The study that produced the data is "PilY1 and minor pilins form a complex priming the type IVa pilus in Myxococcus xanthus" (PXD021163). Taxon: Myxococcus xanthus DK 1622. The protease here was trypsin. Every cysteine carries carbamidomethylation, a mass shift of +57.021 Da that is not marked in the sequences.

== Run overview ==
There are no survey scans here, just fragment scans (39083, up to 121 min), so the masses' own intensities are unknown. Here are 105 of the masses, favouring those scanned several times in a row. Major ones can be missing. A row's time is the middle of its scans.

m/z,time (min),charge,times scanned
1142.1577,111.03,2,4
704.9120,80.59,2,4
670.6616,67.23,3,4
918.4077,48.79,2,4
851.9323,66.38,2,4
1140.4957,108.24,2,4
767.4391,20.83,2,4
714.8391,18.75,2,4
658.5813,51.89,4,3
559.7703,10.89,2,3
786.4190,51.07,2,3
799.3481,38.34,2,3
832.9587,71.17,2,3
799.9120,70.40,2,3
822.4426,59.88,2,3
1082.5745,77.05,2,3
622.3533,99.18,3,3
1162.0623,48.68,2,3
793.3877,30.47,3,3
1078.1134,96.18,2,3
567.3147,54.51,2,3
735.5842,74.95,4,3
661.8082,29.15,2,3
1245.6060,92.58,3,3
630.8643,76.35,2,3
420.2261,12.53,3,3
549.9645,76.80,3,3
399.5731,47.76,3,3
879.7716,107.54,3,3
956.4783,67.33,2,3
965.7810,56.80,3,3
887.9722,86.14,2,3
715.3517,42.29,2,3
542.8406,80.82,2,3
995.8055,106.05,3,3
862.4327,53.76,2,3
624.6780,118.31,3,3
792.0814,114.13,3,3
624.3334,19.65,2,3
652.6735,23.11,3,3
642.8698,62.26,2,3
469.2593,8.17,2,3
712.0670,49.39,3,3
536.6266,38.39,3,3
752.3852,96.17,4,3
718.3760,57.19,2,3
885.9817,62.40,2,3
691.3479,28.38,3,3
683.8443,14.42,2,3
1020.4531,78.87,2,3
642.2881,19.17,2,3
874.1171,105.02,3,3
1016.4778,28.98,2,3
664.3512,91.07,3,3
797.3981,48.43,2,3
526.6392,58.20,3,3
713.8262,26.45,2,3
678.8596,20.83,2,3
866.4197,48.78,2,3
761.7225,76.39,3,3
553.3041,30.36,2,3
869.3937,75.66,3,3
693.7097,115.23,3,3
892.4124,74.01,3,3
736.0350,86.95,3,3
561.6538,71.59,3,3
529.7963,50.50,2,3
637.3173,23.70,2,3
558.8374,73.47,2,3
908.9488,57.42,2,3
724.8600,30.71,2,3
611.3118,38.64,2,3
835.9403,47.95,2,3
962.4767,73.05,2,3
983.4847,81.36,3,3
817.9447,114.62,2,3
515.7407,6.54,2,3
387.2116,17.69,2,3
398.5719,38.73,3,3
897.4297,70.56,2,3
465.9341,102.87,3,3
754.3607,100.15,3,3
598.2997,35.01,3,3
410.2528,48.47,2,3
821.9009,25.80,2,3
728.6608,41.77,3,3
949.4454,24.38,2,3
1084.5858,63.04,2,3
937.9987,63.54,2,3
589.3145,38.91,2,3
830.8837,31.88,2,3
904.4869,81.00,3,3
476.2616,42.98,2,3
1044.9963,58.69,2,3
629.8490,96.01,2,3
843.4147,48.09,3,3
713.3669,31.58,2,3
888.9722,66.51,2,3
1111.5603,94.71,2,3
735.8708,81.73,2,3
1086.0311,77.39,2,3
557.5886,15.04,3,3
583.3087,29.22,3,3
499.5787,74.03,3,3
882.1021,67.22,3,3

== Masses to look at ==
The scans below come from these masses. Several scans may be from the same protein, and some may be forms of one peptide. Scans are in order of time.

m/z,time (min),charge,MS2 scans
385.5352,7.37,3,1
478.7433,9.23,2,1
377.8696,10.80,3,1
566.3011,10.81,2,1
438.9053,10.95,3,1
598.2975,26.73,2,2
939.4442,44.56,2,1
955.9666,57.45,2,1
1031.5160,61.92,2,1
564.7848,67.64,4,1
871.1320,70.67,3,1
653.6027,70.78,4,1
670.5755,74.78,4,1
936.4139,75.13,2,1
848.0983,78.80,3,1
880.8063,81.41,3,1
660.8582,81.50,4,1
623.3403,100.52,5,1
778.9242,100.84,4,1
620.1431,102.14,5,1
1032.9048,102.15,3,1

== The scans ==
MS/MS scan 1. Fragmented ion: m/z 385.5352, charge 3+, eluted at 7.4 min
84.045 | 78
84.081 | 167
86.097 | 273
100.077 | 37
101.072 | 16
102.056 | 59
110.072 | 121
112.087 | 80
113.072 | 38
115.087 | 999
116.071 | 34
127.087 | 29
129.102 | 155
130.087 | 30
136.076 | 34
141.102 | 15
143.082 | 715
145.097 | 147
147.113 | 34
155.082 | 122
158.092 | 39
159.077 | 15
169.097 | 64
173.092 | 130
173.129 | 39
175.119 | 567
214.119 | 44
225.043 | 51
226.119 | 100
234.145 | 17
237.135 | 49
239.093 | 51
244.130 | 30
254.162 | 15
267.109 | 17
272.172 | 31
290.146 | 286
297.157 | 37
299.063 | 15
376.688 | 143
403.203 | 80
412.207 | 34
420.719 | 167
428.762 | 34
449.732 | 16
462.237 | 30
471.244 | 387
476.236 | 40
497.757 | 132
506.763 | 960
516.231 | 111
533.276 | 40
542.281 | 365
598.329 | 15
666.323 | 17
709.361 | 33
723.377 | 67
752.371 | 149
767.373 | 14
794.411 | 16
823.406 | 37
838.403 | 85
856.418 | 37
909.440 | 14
What each peak is: 175.119 [y1], 290.146 [y2], 420.719 [y7²⁺], 471.244 [y8²⁺], 506.763 [y9²⁺], 542.281 [y10²⁺], 143.082 [b2], 214.119 [b3], 158.092 [y1-NH3], 752.371 [y6-NH3], 376.688 [y6-NH3²⁺], 823.406 [y7-NH3], 412.207 [y7-NH3²⁺], 462.237 [y8-H2O²⁺], 497.757 [y9-H2O²⁺], 533.276 [y10-H2O²⁺], 297.157 [b4-H2O], 115.087 [a2], 141.102 [internal AP-CO], 145.097 [internal AT-CO], 155.082 [internal AT-H2O], 169.097 [internal AP], 173.092 [internal AT], 226.119 [internal AAT-H2O], 244.130 [internal AAT], 254.162 [internal PR], 84.045 [Imm-E-H2O], 102.056 [Imm-E], 112.087 [Imm-R-NH3]
What it could be: {"AAATAPRPEDR": "almost certain"}
Protein: Calcineurin-like phosphoesterase domain-containing protein (MXAN_6890, Q1CX68)

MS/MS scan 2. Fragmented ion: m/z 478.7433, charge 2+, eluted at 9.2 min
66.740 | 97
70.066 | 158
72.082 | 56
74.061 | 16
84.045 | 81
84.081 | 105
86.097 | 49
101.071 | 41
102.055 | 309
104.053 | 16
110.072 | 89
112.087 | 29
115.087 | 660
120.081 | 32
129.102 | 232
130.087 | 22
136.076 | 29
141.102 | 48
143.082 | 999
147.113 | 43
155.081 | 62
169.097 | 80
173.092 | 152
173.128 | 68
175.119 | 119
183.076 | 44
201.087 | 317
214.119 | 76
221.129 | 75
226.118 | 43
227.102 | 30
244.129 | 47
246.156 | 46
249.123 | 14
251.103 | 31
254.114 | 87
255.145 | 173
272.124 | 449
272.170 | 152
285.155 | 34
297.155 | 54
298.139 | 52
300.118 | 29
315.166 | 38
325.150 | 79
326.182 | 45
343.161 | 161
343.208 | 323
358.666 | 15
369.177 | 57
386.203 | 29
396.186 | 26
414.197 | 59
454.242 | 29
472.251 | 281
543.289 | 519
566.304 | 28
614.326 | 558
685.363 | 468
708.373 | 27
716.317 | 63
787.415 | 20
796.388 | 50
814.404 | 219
What each peak is: 175.119 [y1], 272.170 [y2], 343.208 [y3], 472.251 [y4], 543.289 [y5], 614.326 [y6], 685.363 [y7], 814.404 [y8], 143.082 [b2], 272.124 [b3], 343.161 [b4], 414.197 [b5], 255.145 [y2-NH3], 326.182 [y3-NH3], 454.242 [y4-H2O], 796.388 [y8-H2O], 254.114 [b3-H2O], 325.150 [b4-H2O], 396.186 [b5-H2O], 115.087 [a2], 244.129 [a3], 315.166 [a4], 386.203 [a5], 141.102 [internal AP-CO], 169.097 [internal AP], 173.092 [internal AE-CO], 183.076 [internal AE-H2O], 201.087 [internal AE], 214.119 [internal AAA], 298.139 [internal EAP], 369.177 [internal AEAP], 70.066 [Imm-P], 84.045 [Imm-E-H2O], 102.055 [Imm-E], 112.087 [Imm-R-NH3]
What it could be: {"AAEAAAEAPR": "almost certain"}
Protein: Calcineurin-like phosphoesterase domain-containing protein (MXAN_6890, Q1CX68)

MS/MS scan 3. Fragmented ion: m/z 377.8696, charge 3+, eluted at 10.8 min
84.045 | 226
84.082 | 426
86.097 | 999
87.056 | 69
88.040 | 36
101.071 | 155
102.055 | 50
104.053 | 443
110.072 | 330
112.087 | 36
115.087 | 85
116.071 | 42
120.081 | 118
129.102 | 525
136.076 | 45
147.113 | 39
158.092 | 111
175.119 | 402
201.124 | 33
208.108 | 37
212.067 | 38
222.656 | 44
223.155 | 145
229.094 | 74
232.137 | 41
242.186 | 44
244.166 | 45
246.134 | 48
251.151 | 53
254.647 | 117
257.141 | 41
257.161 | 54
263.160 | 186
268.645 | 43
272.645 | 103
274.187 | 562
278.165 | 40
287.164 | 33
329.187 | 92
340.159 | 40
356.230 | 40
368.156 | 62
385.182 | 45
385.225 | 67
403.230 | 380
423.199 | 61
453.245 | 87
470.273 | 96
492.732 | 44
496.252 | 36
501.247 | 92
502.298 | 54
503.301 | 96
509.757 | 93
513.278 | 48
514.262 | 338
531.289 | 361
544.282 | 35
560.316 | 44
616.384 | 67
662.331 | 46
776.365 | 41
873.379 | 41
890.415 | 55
What each peak is: 175.119 [y1], 274.187 [y2], 403.230 [y3], 531.289 [y4], 662.331 [y5], 776.365 [y6], 890.415 [y7], 509.757 [y8²⁺], 242.186 [b2], 356.230 [b3], 470.273 [b4], 158.092 [y1-NH3], 257.161 [y2-NH3], 513.278 [y4-H2O], 514.262 [y4-NH3], 257.141 [y4-H2O²⁺], 501.247 [y8-NH3²⁺], 453.245 [b4-NH3], 229.094 [internal NN], 84.045 [Imm-E-H2O], 84.082 [Imm-K-NH3], 86.097 [Imm-L/I], 87.056 [Imm-N], 101.071 [Imm-Q], 102.055 [Imm-E], 104.053 [Imm-M], 112.087 [Imm-R-NH3]
What it could be: {"LKNNMQEVR": "almost certain"}
Protein: Glutamine--fructose-6-phosphate aminotransferase [isomerizing] (glmS, Q1DF02)

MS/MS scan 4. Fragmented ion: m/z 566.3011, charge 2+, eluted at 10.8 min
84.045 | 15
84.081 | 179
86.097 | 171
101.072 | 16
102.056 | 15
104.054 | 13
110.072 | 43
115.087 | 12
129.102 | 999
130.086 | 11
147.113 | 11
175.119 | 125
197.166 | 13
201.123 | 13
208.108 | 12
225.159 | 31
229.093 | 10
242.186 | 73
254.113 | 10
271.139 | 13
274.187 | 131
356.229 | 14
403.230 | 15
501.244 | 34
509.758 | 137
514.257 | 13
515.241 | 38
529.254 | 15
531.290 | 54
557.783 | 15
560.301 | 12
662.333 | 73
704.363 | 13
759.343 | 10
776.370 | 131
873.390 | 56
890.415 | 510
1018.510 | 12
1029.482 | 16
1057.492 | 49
Same neutral mass as scan 3, in a different charge state and at about the same time. The peaks in common include that scan's y1, y2, y3, y4, y5, y6, y7 and y8²⁺.
What each peak is: 175.119 [y1], 274.187 [y2], 403.230 [y3], 531.290 [y4], 662.333 [y5], 776.370 [y6], 890.415 [y7], 1018.510 [y8], 509.758 [y8²⁺], 242.186 [b2], 356.229 [b3], 514.257 [y4-NH3], 759.343 [y6-NH3], 873.390 [y7-NH3], 501.244 [y8-NH3²⁺], 225.159 [b2-NH3], 557.783 [prec-NH3²⁺], 229.093 [internal NN], 84.045 [Imm-E-H2O], 84.081 [Imm-K-NH3], 86.097 [Imm-L/I], 101.072 [Imm-Q], 102.056 [Imm-E], 104.054 [Imm-M]
What it could be: {"LKNNMQEVR": "almost certain"}
Protein: Glutamine--fructose-6-phosphate aminotransferase [isomerizing] (glmS, Q1DF02)

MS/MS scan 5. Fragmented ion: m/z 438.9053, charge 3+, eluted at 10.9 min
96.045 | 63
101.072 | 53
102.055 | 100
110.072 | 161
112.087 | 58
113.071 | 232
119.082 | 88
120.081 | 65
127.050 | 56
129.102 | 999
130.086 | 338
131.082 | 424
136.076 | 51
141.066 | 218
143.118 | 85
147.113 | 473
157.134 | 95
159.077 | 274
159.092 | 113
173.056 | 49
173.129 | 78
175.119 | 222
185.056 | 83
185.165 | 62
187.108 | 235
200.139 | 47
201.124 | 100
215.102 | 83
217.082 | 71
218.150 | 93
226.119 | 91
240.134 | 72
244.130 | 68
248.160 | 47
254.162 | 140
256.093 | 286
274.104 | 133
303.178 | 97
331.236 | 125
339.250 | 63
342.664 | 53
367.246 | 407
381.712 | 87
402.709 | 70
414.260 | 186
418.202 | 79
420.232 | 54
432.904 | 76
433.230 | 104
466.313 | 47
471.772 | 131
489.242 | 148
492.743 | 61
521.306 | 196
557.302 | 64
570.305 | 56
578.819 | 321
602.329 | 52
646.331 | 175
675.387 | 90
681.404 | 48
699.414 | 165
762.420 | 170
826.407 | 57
What each peak is: 147.113 [y1], 218.150 [y2], 331.236 [y3], 699.414 [y6], 414.260 [y7²⁺], 471.772 [y8²⁺], 521.306 [y9²⁺], 578.819 [y10²⁺], 159.077 [b2], 274.104 [b3], 492.743 [b9²⁺], 129.102 [y1-H2O], 130.086 [y1-NH3], 200.139 [y2-H2O], 201.124 [y2-NH3], 570.305 [y10-NH3²⁺], 141.066 [b2-H2O], 256.093 [b3-H2O], 131.082 [a2], 432.904 [prec-H2O³⁺], 433.230 [prec-NH3³⁺], 187.108 [internal DV-CO], 215.102 [internal DV], 217.082 [internal TD], 244.130 [internal DK], 254.162 [internal PR], 112.087 [Imm-R-NH3]
What it could be: {"GTDVDKPRN(+0.98)LAK": "almost certain"}
Protein: Glutamine--fructose-6-phosphate aminotransferase [isomerizing] (glmS, Q1DF02)

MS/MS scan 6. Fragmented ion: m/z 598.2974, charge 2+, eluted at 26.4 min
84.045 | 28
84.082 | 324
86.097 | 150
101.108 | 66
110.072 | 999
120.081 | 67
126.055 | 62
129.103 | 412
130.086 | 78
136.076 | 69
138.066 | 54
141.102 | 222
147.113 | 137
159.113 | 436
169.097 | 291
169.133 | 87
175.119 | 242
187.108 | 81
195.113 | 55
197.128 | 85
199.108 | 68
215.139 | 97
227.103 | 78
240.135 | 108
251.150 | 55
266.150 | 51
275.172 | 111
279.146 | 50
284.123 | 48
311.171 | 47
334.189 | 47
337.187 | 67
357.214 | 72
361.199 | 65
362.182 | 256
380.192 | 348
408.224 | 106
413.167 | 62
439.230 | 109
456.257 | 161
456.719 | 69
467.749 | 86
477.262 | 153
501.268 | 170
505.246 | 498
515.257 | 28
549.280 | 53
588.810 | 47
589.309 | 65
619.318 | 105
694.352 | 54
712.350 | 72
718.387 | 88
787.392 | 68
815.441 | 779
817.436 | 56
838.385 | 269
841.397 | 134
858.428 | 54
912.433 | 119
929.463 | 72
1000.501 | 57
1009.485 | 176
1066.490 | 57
What each peak is: 175.119 [y1], 361.199 [y2], 712.350 [y5], 841.397 [y6], 912.433 [y7], 456.719 [y7²⁺], 1009.485 [y8], 505.246 [y8²⁺], 187.108 [b2], 169.097 [b2-H2O], 266.150 [b3-H2O], 337.187 [b4-H2O], 159.113 [a2], 413.167 [internal PAED], 84.045 [Imm-E-H2O], 110.072 [Imm-H]
What it could be: {"SVPAEDHVWR": "almost certain"}
Protein: Calcineurin-like phosphoesterase domain-containing protein (MXAN_6890, Q1CX68)

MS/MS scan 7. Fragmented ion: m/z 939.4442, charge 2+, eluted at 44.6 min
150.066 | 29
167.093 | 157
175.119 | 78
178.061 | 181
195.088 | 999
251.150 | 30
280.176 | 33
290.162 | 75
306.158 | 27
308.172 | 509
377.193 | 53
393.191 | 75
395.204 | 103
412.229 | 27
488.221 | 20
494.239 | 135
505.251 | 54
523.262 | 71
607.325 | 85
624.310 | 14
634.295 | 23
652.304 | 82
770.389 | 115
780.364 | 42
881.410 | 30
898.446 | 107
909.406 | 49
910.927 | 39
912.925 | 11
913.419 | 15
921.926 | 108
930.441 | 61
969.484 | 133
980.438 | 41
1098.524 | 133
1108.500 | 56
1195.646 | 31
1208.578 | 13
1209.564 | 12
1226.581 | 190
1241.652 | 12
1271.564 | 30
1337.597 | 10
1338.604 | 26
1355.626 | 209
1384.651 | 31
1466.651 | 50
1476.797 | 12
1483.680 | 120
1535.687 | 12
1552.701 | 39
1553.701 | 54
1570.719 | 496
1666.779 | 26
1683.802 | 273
What each peak is: 175.119 [y1], 306.158 [y2], 393.191 [y3], 494.239 [y4], 607.325 [y5], 770.389 [y6], 898.446 [y7], 969.484 [y8], 1098.524 [y9], 1226.581 [y10], 1355.626 [y11], 1483.680 [y12], 1570.719 [y13], 1683.802 [y14], 910.927 [y15²⁺], 195.088 [b2], 308.172 [b3], 395.204 [b4], 523.262 [b5], 652.304 [b6], 780.364 [b7], 909.406 [b8], 980.438 [b9], 1108.500 [b10], 1271.564 [b11], 1384.651 [b12], 881.410 [y7-NH3], 1208.578 [y10-H2O], 1209.564 [y10-NH3], 1338.604 [y11-NH3], 1466.651 [y12-NH3], 1552.701 [y13-H2O], 1553.701 [y13-NH3], 1666.779 [y14-NH3], 290.162 [b3-H2O], 377.193 [b4-H2O], 505.251 [b5-H2O], 634.295 [b6-H2O], 167.093 [a2], 280.176 [a3], 624.310 [a6], 930.441 [prec-H2O²⁺], 251.150 [internal HL]
What it could be: {"GHLSQEQEAQYLTSMR": "almost certain"}
Protein: Glutamine--fructose-6-phosphate aminotransferase [isomerizing] (glmS, Q1DF02)

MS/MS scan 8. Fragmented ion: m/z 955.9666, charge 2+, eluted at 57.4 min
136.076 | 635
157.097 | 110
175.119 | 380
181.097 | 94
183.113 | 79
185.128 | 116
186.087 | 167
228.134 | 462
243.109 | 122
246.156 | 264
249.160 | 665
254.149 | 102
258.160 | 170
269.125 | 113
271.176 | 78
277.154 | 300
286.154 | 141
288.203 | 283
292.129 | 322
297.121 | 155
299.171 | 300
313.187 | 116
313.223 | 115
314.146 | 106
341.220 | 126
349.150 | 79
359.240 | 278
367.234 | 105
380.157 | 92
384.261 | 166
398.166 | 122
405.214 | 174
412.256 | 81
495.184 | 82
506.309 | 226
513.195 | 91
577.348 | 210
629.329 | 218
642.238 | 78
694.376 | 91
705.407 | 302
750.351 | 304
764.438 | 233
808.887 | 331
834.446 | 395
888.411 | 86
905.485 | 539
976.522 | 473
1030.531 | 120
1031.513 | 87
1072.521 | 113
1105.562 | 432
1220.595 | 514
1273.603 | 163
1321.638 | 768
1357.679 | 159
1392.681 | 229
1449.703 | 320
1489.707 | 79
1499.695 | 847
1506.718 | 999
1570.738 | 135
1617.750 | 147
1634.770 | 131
What each peak is: 175.119 [y1], 246.156 [y2], 359.240 [y3], 506.309 [y4], 577.348 [y5], 705.407 [y6], 834.446 [y7], 905.485 [y8], 976.522 [y9], 1105.562 [y10], 1220.595 [y11], 1321.638 [y12], 1392.681 [y13], 1449.703 [y14], 1506.718 [y15], 1634.770 [y16], 277.154 [b2], 405.214 [b3], 1489.707 [y15-NH3], 1617.750 [y16-NH3], 808.887 [y16-H2O²⁺], 249.160 [a2], 185.128 [internal LA], 186.087 [internal QG], 243.109 [internal QGG], 292.129 [internal YQ], 314.146 [internal QGGA], 349.150 [internal YQG], 136.076 [Imm-Y]
What it could be: {"IYQGGATDEAAEQAFLAR": "almost certain"}
Protein: Calcineurin-like phosphoesterase domain-containing protein (MXAN_6890, Q1CX68)

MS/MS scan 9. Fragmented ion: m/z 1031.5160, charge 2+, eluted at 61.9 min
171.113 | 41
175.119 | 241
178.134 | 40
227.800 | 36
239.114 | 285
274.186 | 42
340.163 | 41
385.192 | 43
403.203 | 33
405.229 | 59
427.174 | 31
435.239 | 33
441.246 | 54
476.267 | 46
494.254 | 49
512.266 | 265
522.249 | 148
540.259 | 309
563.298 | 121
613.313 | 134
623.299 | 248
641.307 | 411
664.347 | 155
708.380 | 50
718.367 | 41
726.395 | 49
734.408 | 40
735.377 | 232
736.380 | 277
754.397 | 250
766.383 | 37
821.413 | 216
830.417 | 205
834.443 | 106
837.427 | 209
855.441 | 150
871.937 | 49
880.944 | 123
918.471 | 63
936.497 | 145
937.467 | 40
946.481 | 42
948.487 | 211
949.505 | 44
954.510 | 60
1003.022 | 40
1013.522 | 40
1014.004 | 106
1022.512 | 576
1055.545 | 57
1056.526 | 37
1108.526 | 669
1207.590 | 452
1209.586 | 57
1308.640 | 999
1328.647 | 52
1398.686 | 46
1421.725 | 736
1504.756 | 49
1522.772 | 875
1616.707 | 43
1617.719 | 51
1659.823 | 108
What each peak is: 175.119 [y1], 274.186 [y2], 405.229 [y3], 476.267 [y4], 563.298 [y5], 664.347 [y6], 735.377 [y7], 834.443 [y8], 948.487 [y9], 1108.526 [y10], 1207.590 [y11], 1308.640 [y12], 1421.725 [y13], 1522.772 [y14], 1659.823 [y15], 830.417 [y15²⁺], 880.944 [y16²⁺], 171.113 [b2], 403.203 [b4], 540.259 [b5], 641.307 [b6], 754.397 [b7], 855.441 [b8], 954.510 [b9], 1398.686 [b13], 1504.756 [y14-H2O], 821.413 [y15-H2O²⁺], 871.937 [y16-H2O²⁺], 937.467 [y17-H2O²⁺], 385.192 [b4-H2O], 522.249 [b5-H2O], 623.299 [b6-H2O], 736.380 [b7-H2O], 837.427 [b8-H2O], 936.497 [b9-H2O], 512.266 [a5], 613.313 [a6], 726.395 [a7], 1022.512 [prec-H2O²⁺], 239.114 [internal TH], 340.163 [internal THT], 427.174 [internal GMTH]
What it could be: {"LGMTHTLTVCNVATSAMVR": "almost certain"}
Protein: Glutamine--fructose-6-phosphate aminotransferase [isomerizing] (glmS, Q1DF02)

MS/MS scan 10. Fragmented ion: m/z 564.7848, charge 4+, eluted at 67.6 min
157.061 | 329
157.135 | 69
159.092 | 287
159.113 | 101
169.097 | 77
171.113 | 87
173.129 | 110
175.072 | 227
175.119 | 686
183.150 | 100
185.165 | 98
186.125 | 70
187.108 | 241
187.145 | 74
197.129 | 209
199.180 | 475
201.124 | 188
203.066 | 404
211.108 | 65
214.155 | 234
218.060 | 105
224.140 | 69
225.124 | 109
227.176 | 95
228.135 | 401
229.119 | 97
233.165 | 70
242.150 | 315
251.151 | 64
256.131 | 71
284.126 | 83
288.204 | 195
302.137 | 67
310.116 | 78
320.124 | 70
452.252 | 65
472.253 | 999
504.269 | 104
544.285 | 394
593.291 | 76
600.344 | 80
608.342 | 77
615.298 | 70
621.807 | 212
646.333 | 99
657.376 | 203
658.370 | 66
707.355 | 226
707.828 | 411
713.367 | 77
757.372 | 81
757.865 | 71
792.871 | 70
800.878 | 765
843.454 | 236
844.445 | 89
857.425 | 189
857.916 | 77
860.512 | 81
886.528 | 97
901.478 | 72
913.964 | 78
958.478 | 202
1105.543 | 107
What each peak is: 175.119 [y1], 472.253 [y4], 600.344 [y5], 657.376 [y6], 843.454 [y7], 958.478 [y8], 1105.543 [y9], 621.807 [y10²⁺], 707.828 [y12²⁺], 757.372 [y13²⁺], 800.878 [y14²⁺], 857.425 [y15²⁺], 913.964 [y16²⁺], 203.066 [b2], 302.137 [b3], 284.126 [b3-H2O], 175.072 [a2], 159.113 [internal SV-CO], 169.097 [internal PA], 173.129 [internal IS-CO], 186.125 [internal GK], 187.108 [internal SV], 199.180 [internal LI-CO], 201.124 [internal IS], 214.155 [internal QL-CO], 227.176 [internal LI], 228.135 [internal VQ], 242.150 [internal QL], 310.116 [internal GDH], 159.092 [Imm-W]
What it could be: {"SDVQLISVGDHFDWGKPAER": "almost certain"}
Protein: Calcineurin-like phosphoesterase domain-containing protein (MXAN_6890, Q1CX68)

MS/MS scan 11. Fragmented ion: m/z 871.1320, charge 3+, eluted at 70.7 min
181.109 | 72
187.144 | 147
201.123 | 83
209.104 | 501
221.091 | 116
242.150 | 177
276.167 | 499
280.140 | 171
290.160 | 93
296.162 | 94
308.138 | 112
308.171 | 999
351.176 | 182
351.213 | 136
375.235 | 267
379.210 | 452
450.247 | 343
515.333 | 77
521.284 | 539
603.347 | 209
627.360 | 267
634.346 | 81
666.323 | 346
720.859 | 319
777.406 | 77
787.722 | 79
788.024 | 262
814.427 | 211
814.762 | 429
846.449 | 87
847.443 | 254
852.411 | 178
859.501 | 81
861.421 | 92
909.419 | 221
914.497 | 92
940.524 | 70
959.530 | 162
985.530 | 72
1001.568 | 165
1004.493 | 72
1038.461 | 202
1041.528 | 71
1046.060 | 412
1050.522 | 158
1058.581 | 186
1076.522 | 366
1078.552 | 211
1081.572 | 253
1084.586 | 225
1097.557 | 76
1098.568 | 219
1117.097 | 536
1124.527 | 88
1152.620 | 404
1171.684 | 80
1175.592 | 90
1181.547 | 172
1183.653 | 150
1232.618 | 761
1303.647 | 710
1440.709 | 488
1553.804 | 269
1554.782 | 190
What each peak is: 276.167 [y2], 375.235 [y3], 603.347 [y5], 1076.522 [y9], 1175.592 [y10], 1232.618 [y11], 1303.647 [y12], 1440.709 [y13], 720.859 [y13²⁺], 1553.804 [y14], 777.406 [y14²⁺], 1046.060 [y19²⁺], 1081.572 [y20²⁺], 1117.097 [y21²⁺], 1152.620 [y22²⁺], 814.427 [y23³⁺], 308.171 [b3], 379.210 [b4], 450.247 [b5], 521.284 [b6], 846.449 [b9], 959.530 [b10], 1171.684 [b12], 351.176 [y6-NH3²⁺], 290.160 [b3-H2O], 351.213 [a4], 181.109 [internal AH-CO], 201.123 [internal VT], 209.104 [internal AH], 280.140 [internal AHA], 814.762 [y23³⁺+i]
What it could be: {"VAHAAAPDLLVLHAGVTQEDLDVTR": "almost certain"}
Protein: Calcineurin-like phosphoesterase domain-containing protein (MXAN_6890, Q1CX68)

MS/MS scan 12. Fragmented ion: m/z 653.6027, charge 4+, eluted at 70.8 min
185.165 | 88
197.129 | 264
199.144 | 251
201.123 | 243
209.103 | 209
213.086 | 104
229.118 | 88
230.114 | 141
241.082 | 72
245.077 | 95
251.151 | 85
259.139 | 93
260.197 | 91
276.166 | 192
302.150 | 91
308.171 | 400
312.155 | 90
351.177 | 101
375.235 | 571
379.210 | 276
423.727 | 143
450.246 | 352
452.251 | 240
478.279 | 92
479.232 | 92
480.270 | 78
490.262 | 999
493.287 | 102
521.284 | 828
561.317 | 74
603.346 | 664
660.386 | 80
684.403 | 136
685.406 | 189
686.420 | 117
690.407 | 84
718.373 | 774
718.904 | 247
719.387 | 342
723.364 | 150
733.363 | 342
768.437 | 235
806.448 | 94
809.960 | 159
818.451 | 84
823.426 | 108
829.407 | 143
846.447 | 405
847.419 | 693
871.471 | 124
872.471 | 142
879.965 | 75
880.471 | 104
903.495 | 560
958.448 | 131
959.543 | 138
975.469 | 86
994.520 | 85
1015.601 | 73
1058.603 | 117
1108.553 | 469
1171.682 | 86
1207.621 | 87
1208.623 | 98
The same neutral mass as scan 11, in a different charge state and at about the same time. Recurring here: that scan's b4, b5, b6, b9, b12, y2, y3 and y5.
What each peak is: 276.166 [y2], 375.235 [y3], 490.262 [y4], 603.346 [y5], 718.373 [y6], 847.419 [y7], 975.469 [y8], 308.171 [b3], 379.210 [b4], 450.246 [b5], 521.284 [b6], 733.363 [b8], 846.447 [b9], 423.727 [b9²⁺], 480.270 [b10²⁺], 1058.603 [b11], 1171.682 [b12], 718.904 [b15²⁺], 768.437 [b16²⁺], 259.139 [y2-NH3], 351.177 [y6-NH3²⁺], 829.407 [y7-H2O], 958.448 [y8-NH3], 479.232 [y8-H2O²⁺], 809.960 [b17-H2O²⁺], 493.287 [a6], 818.451 [a9], 201.123 [internal VT], 209.103 [internal AH], 213.086 [internal PD], 229.118 [internal DL], 230.114 [internal TQ], 245.077 [internal ED], 251.151 [internal LH]
What it could be: {"VAHAAAPDLLVLHAGVTQEDLDVTR": "almost certain"}
Protein: Calcineurin-like phosphoesterase domain-containing protein (MXAN_6890, Q1CX68)

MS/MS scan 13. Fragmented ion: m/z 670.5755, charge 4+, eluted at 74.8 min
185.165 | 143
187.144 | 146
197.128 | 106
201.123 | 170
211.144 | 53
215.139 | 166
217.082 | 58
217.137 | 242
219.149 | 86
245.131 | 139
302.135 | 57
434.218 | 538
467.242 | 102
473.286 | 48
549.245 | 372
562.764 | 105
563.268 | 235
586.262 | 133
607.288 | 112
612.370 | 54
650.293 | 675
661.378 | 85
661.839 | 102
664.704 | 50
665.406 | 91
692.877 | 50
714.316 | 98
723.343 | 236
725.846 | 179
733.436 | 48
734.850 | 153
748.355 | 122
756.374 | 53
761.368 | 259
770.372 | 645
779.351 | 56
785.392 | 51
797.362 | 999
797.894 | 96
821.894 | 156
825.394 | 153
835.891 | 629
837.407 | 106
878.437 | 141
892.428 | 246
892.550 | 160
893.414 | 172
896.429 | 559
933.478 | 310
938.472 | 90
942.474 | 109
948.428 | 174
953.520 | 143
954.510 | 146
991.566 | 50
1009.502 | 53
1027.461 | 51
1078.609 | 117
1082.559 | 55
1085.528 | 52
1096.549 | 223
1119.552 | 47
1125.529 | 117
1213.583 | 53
What each peak is: 434.218 [y4], 549.245 [y5], 650.293 [y6], 797.362 [y7], 896.429 [y8], 586.262 [b5], 714.316 [b7], 948.428 [b9], 1213.583 [b12], 607.288 [b12²⁺], 734.850 [b15²⁺], 770.372 [b16²⁺], 835.891 [b17²⁺], 892.428 [b18²⁺], 779.351 [y7-H2O], 562.764 [b11-H2O²⁺], 725.846 [b15-H2O²⁺], 761.368 [b16-H2O²⁺], 217.082 [internal TD], 217.137 [internal ML-CO], 245.131 [internal ML]
What it could be: {"VDYAHGAPHPPAPGTAMLVFTDGAMR": "highly likely"}
Protein: Calcineurin-like phosphoesterase domain-containing protein (MXAN_6890, Q1CX68)

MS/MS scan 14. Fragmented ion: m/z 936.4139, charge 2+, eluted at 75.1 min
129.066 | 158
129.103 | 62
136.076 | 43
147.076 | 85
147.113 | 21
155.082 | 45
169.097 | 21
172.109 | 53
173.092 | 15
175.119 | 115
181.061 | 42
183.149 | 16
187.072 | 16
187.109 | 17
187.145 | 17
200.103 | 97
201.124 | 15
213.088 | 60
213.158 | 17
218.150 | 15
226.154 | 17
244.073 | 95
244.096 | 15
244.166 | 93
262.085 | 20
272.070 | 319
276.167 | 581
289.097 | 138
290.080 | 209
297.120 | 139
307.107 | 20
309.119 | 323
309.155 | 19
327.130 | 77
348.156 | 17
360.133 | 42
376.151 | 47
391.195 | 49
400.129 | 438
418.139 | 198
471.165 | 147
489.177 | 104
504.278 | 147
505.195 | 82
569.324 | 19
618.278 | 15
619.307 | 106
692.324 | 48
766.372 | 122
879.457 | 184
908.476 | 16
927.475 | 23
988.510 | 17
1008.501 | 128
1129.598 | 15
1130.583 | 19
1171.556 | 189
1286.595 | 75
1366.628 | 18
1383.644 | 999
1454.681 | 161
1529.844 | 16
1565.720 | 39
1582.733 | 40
What each peak is: 175.119 [y1], 276.167 [y2], 391.195 [y3], 504.278 [y4], 619.307 [y5], 766.372 [y6], 879.457 [y7], 1008.501 [y8], 1171.556 [y9], 1286.595 [y10], 1383.644 [y11], 692.324 [y11²⁺], 1454.681 [y12], 1582.733 [y13], 290.080 [b2], 418.139 [b3], 489.177 [b4], 1366.628 [y11-NH3], 1565.720 [y13-NH3], 272.070 [b2-H2O], 400.129 [b3-H2O], 471.165 [b4-H2O], 262.085 [a2], 169.097 [internal AP], 172.109 [internal QA-CO], 200.103 [internal QA], 213.088 [internal PD], 289.097 [internal CQ], 360.133 [internal CQA], 376.151 [internal PDY], 505.195 [internal PDYE], 618.278 [internal PDYEL], 136.076 [Imm-Y]
What it could be: {"ECQAPDYELFDLDTR": "almost certain"}
Protein: Calcineurin-like phosphoesterase domain-containing protein (MXAN_6890, Q1CX68)

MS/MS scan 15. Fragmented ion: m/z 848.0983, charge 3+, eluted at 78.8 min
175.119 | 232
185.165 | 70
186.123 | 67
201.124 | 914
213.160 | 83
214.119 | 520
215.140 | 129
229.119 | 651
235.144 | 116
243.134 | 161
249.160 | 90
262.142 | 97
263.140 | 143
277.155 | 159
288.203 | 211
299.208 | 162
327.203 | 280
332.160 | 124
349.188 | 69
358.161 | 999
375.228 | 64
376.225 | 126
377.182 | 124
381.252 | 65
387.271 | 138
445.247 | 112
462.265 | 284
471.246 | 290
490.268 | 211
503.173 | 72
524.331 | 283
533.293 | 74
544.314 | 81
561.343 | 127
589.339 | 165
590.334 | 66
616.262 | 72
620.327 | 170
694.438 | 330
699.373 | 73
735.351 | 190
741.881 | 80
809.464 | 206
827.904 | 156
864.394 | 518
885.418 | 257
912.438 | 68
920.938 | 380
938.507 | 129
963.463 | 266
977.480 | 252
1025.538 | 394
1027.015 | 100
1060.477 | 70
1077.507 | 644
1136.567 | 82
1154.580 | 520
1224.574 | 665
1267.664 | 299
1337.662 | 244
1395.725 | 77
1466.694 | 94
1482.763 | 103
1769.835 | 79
What each peak is: 175.119 [y1], 288.203 [y2], 387.271 [y3], 524.331 [y4], 694.438 [y6], 809.464 [y7], 938.507 [y8], 1025.538 [y9], 1154.580 [y10], 1267.664 [y11], 1395.725 [y12], 1482.763 [y13], 741.881 [y13²⁺], 827.904 [y15²⁺], 1769.835 [y16], 885.418 [y16²⁺], 920.938 [y17²⁺], 977.480 [y18²⁺], 1027.015 [y19²⁺], 214.119 [b3], 327.203 [b4], 490.268 [b5], 589.339 [b6], 1136.567 [y10-H2O], 186.123 [a3], 299.208 [a4], 561.343 [a6], 376.225 [internal VLY]
What it could be: {"GGVLYVLADGDSQIESEDGIHVIR": "almost certain"}
Protein: Glutamine--fructose-6-phosphate aminotransferase [isomerizing] (glmS, Q1DF02)
Likely also present: DIELFNVEDSASLDK, 2+, precursor 847.90. Ions: 229.119 [b2], 262.142 [y2], 358.161 [b3], 471.246 [b4], 533.293 [y5], 620.327 [y6], 735.351 [y7], 864.394 [y8], 963.463 [y9], 1077.507 [y10], 1224.574 [y11], 1337.662 [y12], 1466.694 [y13]

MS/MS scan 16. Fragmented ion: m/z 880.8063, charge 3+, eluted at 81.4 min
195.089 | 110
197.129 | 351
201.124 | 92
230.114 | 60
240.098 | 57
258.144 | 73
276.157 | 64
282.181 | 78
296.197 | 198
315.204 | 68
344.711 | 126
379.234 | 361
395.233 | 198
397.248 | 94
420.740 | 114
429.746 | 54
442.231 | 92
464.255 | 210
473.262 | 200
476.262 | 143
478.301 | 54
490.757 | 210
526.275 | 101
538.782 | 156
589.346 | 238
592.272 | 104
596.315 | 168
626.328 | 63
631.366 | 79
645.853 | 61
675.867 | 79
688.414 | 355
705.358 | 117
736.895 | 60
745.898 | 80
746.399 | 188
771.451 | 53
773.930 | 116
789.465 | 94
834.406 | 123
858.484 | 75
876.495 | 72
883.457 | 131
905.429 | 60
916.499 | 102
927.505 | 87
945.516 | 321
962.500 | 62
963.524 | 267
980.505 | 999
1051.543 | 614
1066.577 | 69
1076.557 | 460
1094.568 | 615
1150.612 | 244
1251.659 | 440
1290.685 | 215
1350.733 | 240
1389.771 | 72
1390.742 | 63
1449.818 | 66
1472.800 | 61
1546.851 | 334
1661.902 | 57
What each peak is: 276.157 [y2], 631.366 [y5], 746.399 [y6], 883.457 [y7], 442.231 [y7²⁺], 980.505 [y8], 490.757 [y8²⁺], 1051.543 [y9], 526.275 [y9²⁺], 1150.612 [y10], 1251.659 [y11], 626.328 [y11²⁺], 1350.733 [y12], 675.867 [y12²⁺], 1546.851 [y14], 773.930 [y14²⁺], 195.089 [b2], 476.262 [b5], 589.346 [b6], 688.414 [b7], 344.711 [b7²⁺], 789.465 [b8], 395.233 [b8²⁺], 876.495 [b9], 963.524 [b10], 1094.568 [b11], 596.315 [b12²⁺], 1290.685 [b13], 645.853 [b13²⁺], 1389.771 [b14], 745.898 [b15²⁺], 258.144 [y2-H2O], 962.500 [y8-H2O], 771.451 [b8-H2O], 858.484 [b9-H2O], 429.746 [b9-H2O²⁺], 945.516 [b10-H2O], 473.262 [b10-H2O²⁺], 1076.557 [b11-H2O], 538.782 [b11-H2O²⁺], 1472.800 [b15-H2O], 736.895 [b15-H2O²⁺], 1066.577 [a11], 197.129 [internal PV], 201.124 [internal VT], 282.181 [internal PLA], 296.197 [internal PVV], 397.248 [internal PVVT], 592.272 [internal PHDEL], 705.358 [internal PHDELL]
What it could be: {"HGPLALVTSSMPVVTVAPHDELLEK": "almost certain"}
Protein: Glutamine--fructose-6-phosphate aminotransferase [isomerizing] (glmS, Q1DF02)

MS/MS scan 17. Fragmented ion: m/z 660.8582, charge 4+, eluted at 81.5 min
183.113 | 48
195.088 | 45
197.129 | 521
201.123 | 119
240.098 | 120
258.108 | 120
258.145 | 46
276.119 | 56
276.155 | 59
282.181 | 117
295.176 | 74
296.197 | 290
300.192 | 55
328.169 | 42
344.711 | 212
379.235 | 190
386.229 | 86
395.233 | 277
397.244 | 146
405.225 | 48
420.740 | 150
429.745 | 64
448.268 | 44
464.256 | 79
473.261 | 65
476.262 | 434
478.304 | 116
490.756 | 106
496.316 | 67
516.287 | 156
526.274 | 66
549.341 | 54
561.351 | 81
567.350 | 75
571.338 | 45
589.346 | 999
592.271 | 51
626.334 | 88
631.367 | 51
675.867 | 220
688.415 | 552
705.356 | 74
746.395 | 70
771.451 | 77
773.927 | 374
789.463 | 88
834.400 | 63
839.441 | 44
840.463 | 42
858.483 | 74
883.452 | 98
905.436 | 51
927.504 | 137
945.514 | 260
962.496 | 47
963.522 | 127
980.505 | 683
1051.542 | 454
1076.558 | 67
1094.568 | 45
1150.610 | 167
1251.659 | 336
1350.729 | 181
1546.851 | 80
Same neutral mass as scan 16, in a different charge state and at about the same time. Shared peaks include scan 16's y9²⁺, y10, y11, y11²⁺, y12, y12²⁺, y14 and y14²⁺.
What each peak is: 276.155 [y2], 631.367 [y5], 746.395 [y6], 883.452 [y7], 980.505 [y8], 490.756 [y8²⁺], 1051.542 [y9], 526.274 [y9²⁺], 1150.610 [y10], 1251.659 [y11], 626.334 [y11²⁺], 1350.729 [y12], 675.867 [y12²⁺], 1546.851 [y14], 773.927 [y14²⁺], 516.287 [y14³⁺], 839.441 [y15²⁺], 195.088 [b2], 405.225 [b4], 476.262 [b5], 589.346 [b6], 295.176 [b6²⁺], 688.415 [b7], 344.711 [b7²⁺], 789.463 [b8], 395.233 [b8²⁺], 963.522 [b10], 1094.568 [b11], 258.145 [y2-H2O], 962.496 [y8-H2O], 571.338 [b6-H2O], 771.451 [b8-H2O], 386.229 [b8-H2O²⁺], 858.483 [b9-H2O], 429.745 [b9-H2O²⁺], 945.514 [b10-H2O], 473.261 [b10-H2O²⁺], 1076.558 [b11-H2O], 448.268 [a5], 561.351 [a6], 183.113 [internal VT-H2O], 197.129 [internal PV], 201.123 [internal VT], 258.108 [internal TSS-H2O], 276.119 [internal TSS], 282.181 [internal PLA], 296.197 [internal PVV], 300.192 [internal VVT], 328.169 [internal MPV], 397.244 [internal PVVT], 496.316 [internal PVVTV], 567.350 [internal PVVTVA], 592.271 [internal PHDEL], 705.356 [internal PHDELL]
What it could be: {"HGPLALVTSSMPVVTVAPHDELLEK": "almost certain"}
Protein: Glutamine--fructose-6-phosphate aminotransferase [isomerizing] (glmS, Q1DF02)

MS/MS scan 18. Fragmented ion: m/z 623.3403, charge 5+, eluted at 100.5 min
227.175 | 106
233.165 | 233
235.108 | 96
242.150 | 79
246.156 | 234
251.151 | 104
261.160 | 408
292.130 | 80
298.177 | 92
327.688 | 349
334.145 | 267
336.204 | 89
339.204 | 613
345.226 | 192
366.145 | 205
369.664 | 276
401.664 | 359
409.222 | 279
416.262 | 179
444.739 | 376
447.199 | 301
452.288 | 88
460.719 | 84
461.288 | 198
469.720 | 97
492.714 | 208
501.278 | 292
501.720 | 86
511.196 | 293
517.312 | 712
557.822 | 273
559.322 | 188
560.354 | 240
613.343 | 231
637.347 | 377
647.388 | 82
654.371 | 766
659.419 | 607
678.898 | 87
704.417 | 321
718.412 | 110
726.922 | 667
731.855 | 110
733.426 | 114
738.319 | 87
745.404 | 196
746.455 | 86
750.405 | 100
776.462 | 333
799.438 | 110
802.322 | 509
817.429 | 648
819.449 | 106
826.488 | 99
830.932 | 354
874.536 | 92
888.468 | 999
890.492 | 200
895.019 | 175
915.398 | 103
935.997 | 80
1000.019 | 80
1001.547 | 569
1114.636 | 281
What each peak is: 246.156 [y2], 345.226 [y3], 416.262 [y4], 517.312 [y5], 654.371 [y6], 327.688 [y6²⁺], 817.429 [y7], 409.222 [y7²⁺], 888.468 [y8], 444.739 [y8²⁺], 1001.547 [y9], 501.278 [y9²⁺], 1114.636 [y10], 557.822 [y10²⁺], 726.922 [y13²⁺], 776.462 [y14²⁺], 704.417 [y19³⁺], 733.426 [y20³⁺], 511.196 [b4], 366.145 [b6²⁺], 802.322 [b7], 401.664 [b7²⁺], 915.398 [b8], 501.720 [b9²⁺], 731.855 [b13²⁺], 830.932 [b15²⁺], 935.997 [b17²⁺], 1000.019 [b18²⁺], 637.347 [y6-NH3], 613.343 [y11-NH3²⁺], 718.412 [y13-NH3²⁺], 447.199 [b4-CH4SO], 738.319 [b7-CH4SO], 492.714 [b9-H2O²⁺], 227.175 [internal IL], 235.108 [internal AY], 242.150 [internal LQ], 251.151 [internal LH], 292.130 [internal YGA], 298.177 [internal LSP], 336.204 [internal HVV], 339.204 [internal PLQ], 452.288 [internal PLQL], 461.288 [internal PILH], 560.354 [internal PILHV], 659.419 [internal PILHVV]
What it could be: {"M(+15.99)PEHYGALSPILHVVPLQLLAYHTAVAR": "almost certain"}
Protein: Glutamine--fructose-6-phosphate aminotransferase [isomerizing] (glmS, Q1DF02)

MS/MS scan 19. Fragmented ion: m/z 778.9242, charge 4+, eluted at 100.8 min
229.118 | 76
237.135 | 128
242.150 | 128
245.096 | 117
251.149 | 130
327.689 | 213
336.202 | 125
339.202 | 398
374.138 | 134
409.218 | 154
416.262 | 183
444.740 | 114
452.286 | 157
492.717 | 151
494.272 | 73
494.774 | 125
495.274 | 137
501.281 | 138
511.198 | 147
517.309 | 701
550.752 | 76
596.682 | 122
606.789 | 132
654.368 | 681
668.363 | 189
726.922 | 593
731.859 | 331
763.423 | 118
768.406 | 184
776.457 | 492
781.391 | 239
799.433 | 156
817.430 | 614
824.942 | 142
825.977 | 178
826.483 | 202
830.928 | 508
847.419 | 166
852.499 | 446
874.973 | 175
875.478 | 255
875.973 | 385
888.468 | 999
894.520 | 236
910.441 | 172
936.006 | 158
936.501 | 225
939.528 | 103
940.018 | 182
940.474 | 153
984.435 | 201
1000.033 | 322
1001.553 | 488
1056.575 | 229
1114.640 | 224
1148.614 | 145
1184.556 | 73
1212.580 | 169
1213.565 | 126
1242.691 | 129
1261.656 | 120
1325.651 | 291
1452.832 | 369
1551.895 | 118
The same neutral mass as scan 18, at another charge and at about the same time. The peaks in common include scan 18's y7²⁺, y8, y8²⁺, y9, y9²⁺, y10, y13²⁺ and y14²⁺.
What each peak is: 416.262 [y4], 517.309 [y5], 654.368 [y6], 327.689 [y6²⁺], 817.430 [y7], 409.218 [y7²⁺], 888.468 [y8], 444.740 [y8²⁺], 1001.553 [y9], 501.281 [y9²⁺], 1114.640 [y10], 1242.691 [y11], 1452.832 [y13], 726.922 [y13²⁺], 1551.895 [y14], 776.457 [y14²⁺], 825.977 [y15²⁺], 894.520 [y16²⁺], 596.682 [y16³⁺], 245.096 [b2], 374.138 [b3], 511.198 [b4], 1212.580 [b11], 606.789 [b11²⁺], 1325.651 [b12], 731.859 [b13²⁺], 781.391 [b14²⁺], 830.928 [b15²⁺], 936.006 [b17²⁺], 1000.033 [b18²⁺], 1056.575 [b19²⁺], 1148.614 [b21²⁺], 799.433 [y7-H2O], 984.435 [b9-H2O], 492.717 [b9-H2O²⁺], 1261.656 [b12-CH4SO], 237.135 [internal HV], 242.150 [internal LQ], 251.149 [internal LH], 336.202 [internal HVV], 339.202 [internal PLQ], 452.286 [internal PLQL], 826.483 [y15²⁺+i], 936.501 [b17²⁺+i]
What it could be: {"M(+15.99)PEHYGALSPILHVVPLQLLAYHTAVAR": "almost certain"}
Protein: Glutamine--fructose-6-phosphate aminotransferase [isomerizing] (glmS, Q1DF02)

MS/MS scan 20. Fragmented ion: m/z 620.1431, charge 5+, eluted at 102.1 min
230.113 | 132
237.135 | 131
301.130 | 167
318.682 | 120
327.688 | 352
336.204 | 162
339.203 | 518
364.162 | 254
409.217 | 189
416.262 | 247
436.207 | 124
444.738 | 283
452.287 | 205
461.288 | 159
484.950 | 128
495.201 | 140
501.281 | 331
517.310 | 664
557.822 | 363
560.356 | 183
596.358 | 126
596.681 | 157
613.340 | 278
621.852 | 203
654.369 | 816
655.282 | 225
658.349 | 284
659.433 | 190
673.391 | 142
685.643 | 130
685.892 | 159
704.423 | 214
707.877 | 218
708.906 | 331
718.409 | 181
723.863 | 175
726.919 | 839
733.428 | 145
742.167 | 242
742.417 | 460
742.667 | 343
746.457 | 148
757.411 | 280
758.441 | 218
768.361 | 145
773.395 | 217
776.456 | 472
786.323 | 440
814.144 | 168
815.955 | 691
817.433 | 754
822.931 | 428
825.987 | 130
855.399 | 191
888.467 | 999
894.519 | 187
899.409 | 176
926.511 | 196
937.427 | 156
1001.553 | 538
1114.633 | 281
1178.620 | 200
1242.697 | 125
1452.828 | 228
Relative to scan 18, the neutral mass is about 15.99 Da lighter. The peaks in common include that scan's y9, y9²⁺, y10, y10²⁺, y13²⁺, y14²⁺, y19³⁺ and y20³⁺. Shifted by that mass, divided by the ion's charge: that scan's b4 to 495.201, b7 to 786.323, b8 to 899.409, b13²⁺ to 723.863, b15²⁺ to 822.931.
What each peak is: 416.262 [y4], 517.310 [y5], 654.369 [y6], 327.688 [y6²⁺], 817.433 [y7], 409.217 [y7²⁺], 888.467 [y8], 444.738 [y8²⁺], 1001.553 [y9], 501.281 [y9²⁺], 1114.633 [y10], 557.822 [y10²⁺], 1242.697 [y11], 621.852 [y11²⁺], 1452.828 [y13], 726.919 [y13²⁺], 484.950 [y13³⁺], 776.456 [y14²⁺], 825.987 [y15²⁺], 894.519 [y16²⁺], 596.681 [y16³⁺], 704.423 [y19³⁺], 733.428 [y20³⁺], 495.201 [b4], 786.323 [b7], 899.409 [b8], 723.863 [b13²⁺], 773.395 [b14²⁺], 822.931 [b15²⁺], 318.682 [y6-H2O²⁺], 613.340 [y11-NH3²⁺], 718.409 [y13-NH3²⁺], 237.135 [internal HV], 301.130 [internal HY], 336.204 [internal HVV], 339.203 [internal PLQ], 364.162 [internal PEH], 452.287 [internal PLQL], 461.288 [internal PILH], 560.356 [internal PILHV], 655.282 [internal PEHYGA]
What it could be: {"MPEHYGALSPILHVVPLQLLAYHTAVAR": "almost certain"}
Protein: Glutamine--fructose-6-phosphate aminotransferase [isomerizing] (glmS, Q1DF02)

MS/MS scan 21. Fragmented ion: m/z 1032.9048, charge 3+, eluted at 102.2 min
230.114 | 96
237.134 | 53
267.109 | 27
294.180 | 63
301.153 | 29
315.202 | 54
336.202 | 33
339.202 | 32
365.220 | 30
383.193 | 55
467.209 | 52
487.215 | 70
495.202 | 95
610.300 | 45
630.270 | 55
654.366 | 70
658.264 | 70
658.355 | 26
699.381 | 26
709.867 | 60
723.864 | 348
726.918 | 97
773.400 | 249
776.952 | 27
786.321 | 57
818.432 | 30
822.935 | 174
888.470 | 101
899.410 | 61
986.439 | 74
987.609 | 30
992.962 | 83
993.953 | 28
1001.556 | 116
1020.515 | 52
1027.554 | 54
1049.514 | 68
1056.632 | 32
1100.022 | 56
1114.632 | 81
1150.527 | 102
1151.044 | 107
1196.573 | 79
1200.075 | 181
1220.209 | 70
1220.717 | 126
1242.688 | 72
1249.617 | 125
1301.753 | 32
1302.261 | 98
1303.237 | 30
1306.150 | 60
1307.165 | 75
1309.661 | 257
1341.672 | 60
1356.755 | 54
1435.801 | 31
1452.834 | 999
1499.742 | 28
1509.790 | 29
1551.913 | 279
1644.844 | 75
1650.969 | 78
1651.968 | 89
Same neutral mass as scan 20, in a different charge state and at about the same time. Recurring here: that scan's b15²⁺, y6, y8, y9, y10, y11, y13 and y13²⁺.
What each peak is: 654.366 [y6], 888.470 [y8], 1001.556 [y9], 1114.632 [y10], 1242.688 [y11], 1452.834 [y13], 726.918 [y13²⁺], 1551.913 [y14], 1650.969 [y15], 1220.209 [y23²⁺], 1301.753 [y24²⁺], 495.202 [b4], 658.264 [b5], 786.321 [b7], 899.410 [b8], 986.439 [b9], 1196.573 [b11], 1309.661 [b12], 723.864 [b13²⁺], 773.400 [b14²⁺], 1644.844 [b15], 822.935 [b15²⁺], 1435.801 [y13-NH3], 467.209 [a4], 630.270 [a5], 237.134 [internal HV], 267.109 [internal EH], 336.202 [internal HVV], 339.202 [internal PLQ], 1220.717 [y23²⁺+i], 1651.968 [y15+i]
What it could be: {"MPEHYGALSPILHVVPLQLLAYHTAVAR": "almost certain"}
Protein: Glutamine--fructose-6-phosphate aminotransferase [isomerizing] (glmS, Q1DF02)

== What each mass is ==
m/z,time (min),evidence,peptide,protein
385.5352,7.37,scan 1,AAATAPRPEDR,Calcineurin-like phosphoesterase domain-containing protein (Q1CX68)
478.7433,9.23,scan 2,AAEAAAEAPR,Calcineurin-like phosphoesterase domain-containing protein (Q1CX68)
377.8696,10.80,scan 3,LKNNMQEVR,glmS
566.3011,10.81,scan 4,LKNNMQEVR,glmS
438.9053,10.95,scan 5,GTDVDKPRN(+0.98)LAK,glmS
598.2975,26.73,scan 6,SVPAEDHVWR,Calcineurin-like phosphoesterase domain-containing protein (Q1CX68)
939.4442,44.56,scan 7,GHLSQEQEAQYLTSMR,glmS
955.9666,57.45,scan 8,IYQGGATDEAAEQAFLAR,Calcineurin-like phosphoesterase domain-containing protein (Q1CX68)
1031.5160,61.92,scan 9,LGMTHTLTVCNVATSAMVR,glmS
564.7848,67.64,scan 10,SDVQLISVGDHFDWGKPAER,Calcineurin-like phosphoesterase domain-containing protein (Q1CX68)
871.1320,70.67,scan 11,VAHAAAPDLLVLHAGVTQEDLDVTR,Calcineurin-like phosphoesterase domain-containing protein (Q1CX68)
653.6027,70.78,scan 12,VAHAAAPDLLVLHAGVTQEDLDVTR,Calcineurin-like phosphoesterase domain-containing protein (Q1CX68)
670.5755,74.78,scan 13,VDYAHGAPHPPAPGTAMLVFTDGAMR,Calcineurin-like phosphoesterase domain-containing protein (Q1CX68)
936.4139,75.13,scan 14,ECQAPDYELFDLDTR,Calcineurin-like phosphoesterase domain-containing protein (Q1CX68)
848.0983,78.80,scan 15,GGVLYVLADGDSQIESEDGIHVIR,glmS
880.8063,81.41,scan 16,HGPLALVTSSMPVVTVAPHDELLEK,glmS
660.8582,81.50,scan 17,HGPLALVTSSMPVVTVAPHDELLEK,glmS
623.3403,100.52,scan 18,M(+15.99)PEHYGALSPILHVVPLQLLAYHTAVAR,glmS
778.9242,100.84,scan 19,M(+15.99)PEHYGALSPILHVVPLQLLAYHTAVAR,glmS
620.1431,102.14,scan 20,MPEHYGALSPILHVVPLQLLAYHTAVAR,glmS
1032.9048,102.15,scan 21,MPEHYGALSPILHVVPLQLLAYHTAVAR,glmS

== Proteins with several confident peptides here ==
- Scans 1, 2, 6, 8, 10, 11, 12, 13 and 14: 8 peptides of Calcineurin-like phosphoesterase domain-containing protein (MXAN_6890, Q1CX68). These scans cover residues 14-33, 66-85, 140-157, 193-217 and 338-389 of its 389 residues.
- Scans 3, 4, 5, 7, 9, 15, 16, 17, 18, 19, 20 and 21: 7 peptides of Glutamine--fructose-6-phosphate aminotransferase [isomerizing] (glmS, Q1DF02). These scans cover residues 392-410, 451-466, 532-565 and 568-631 of its 636 residues.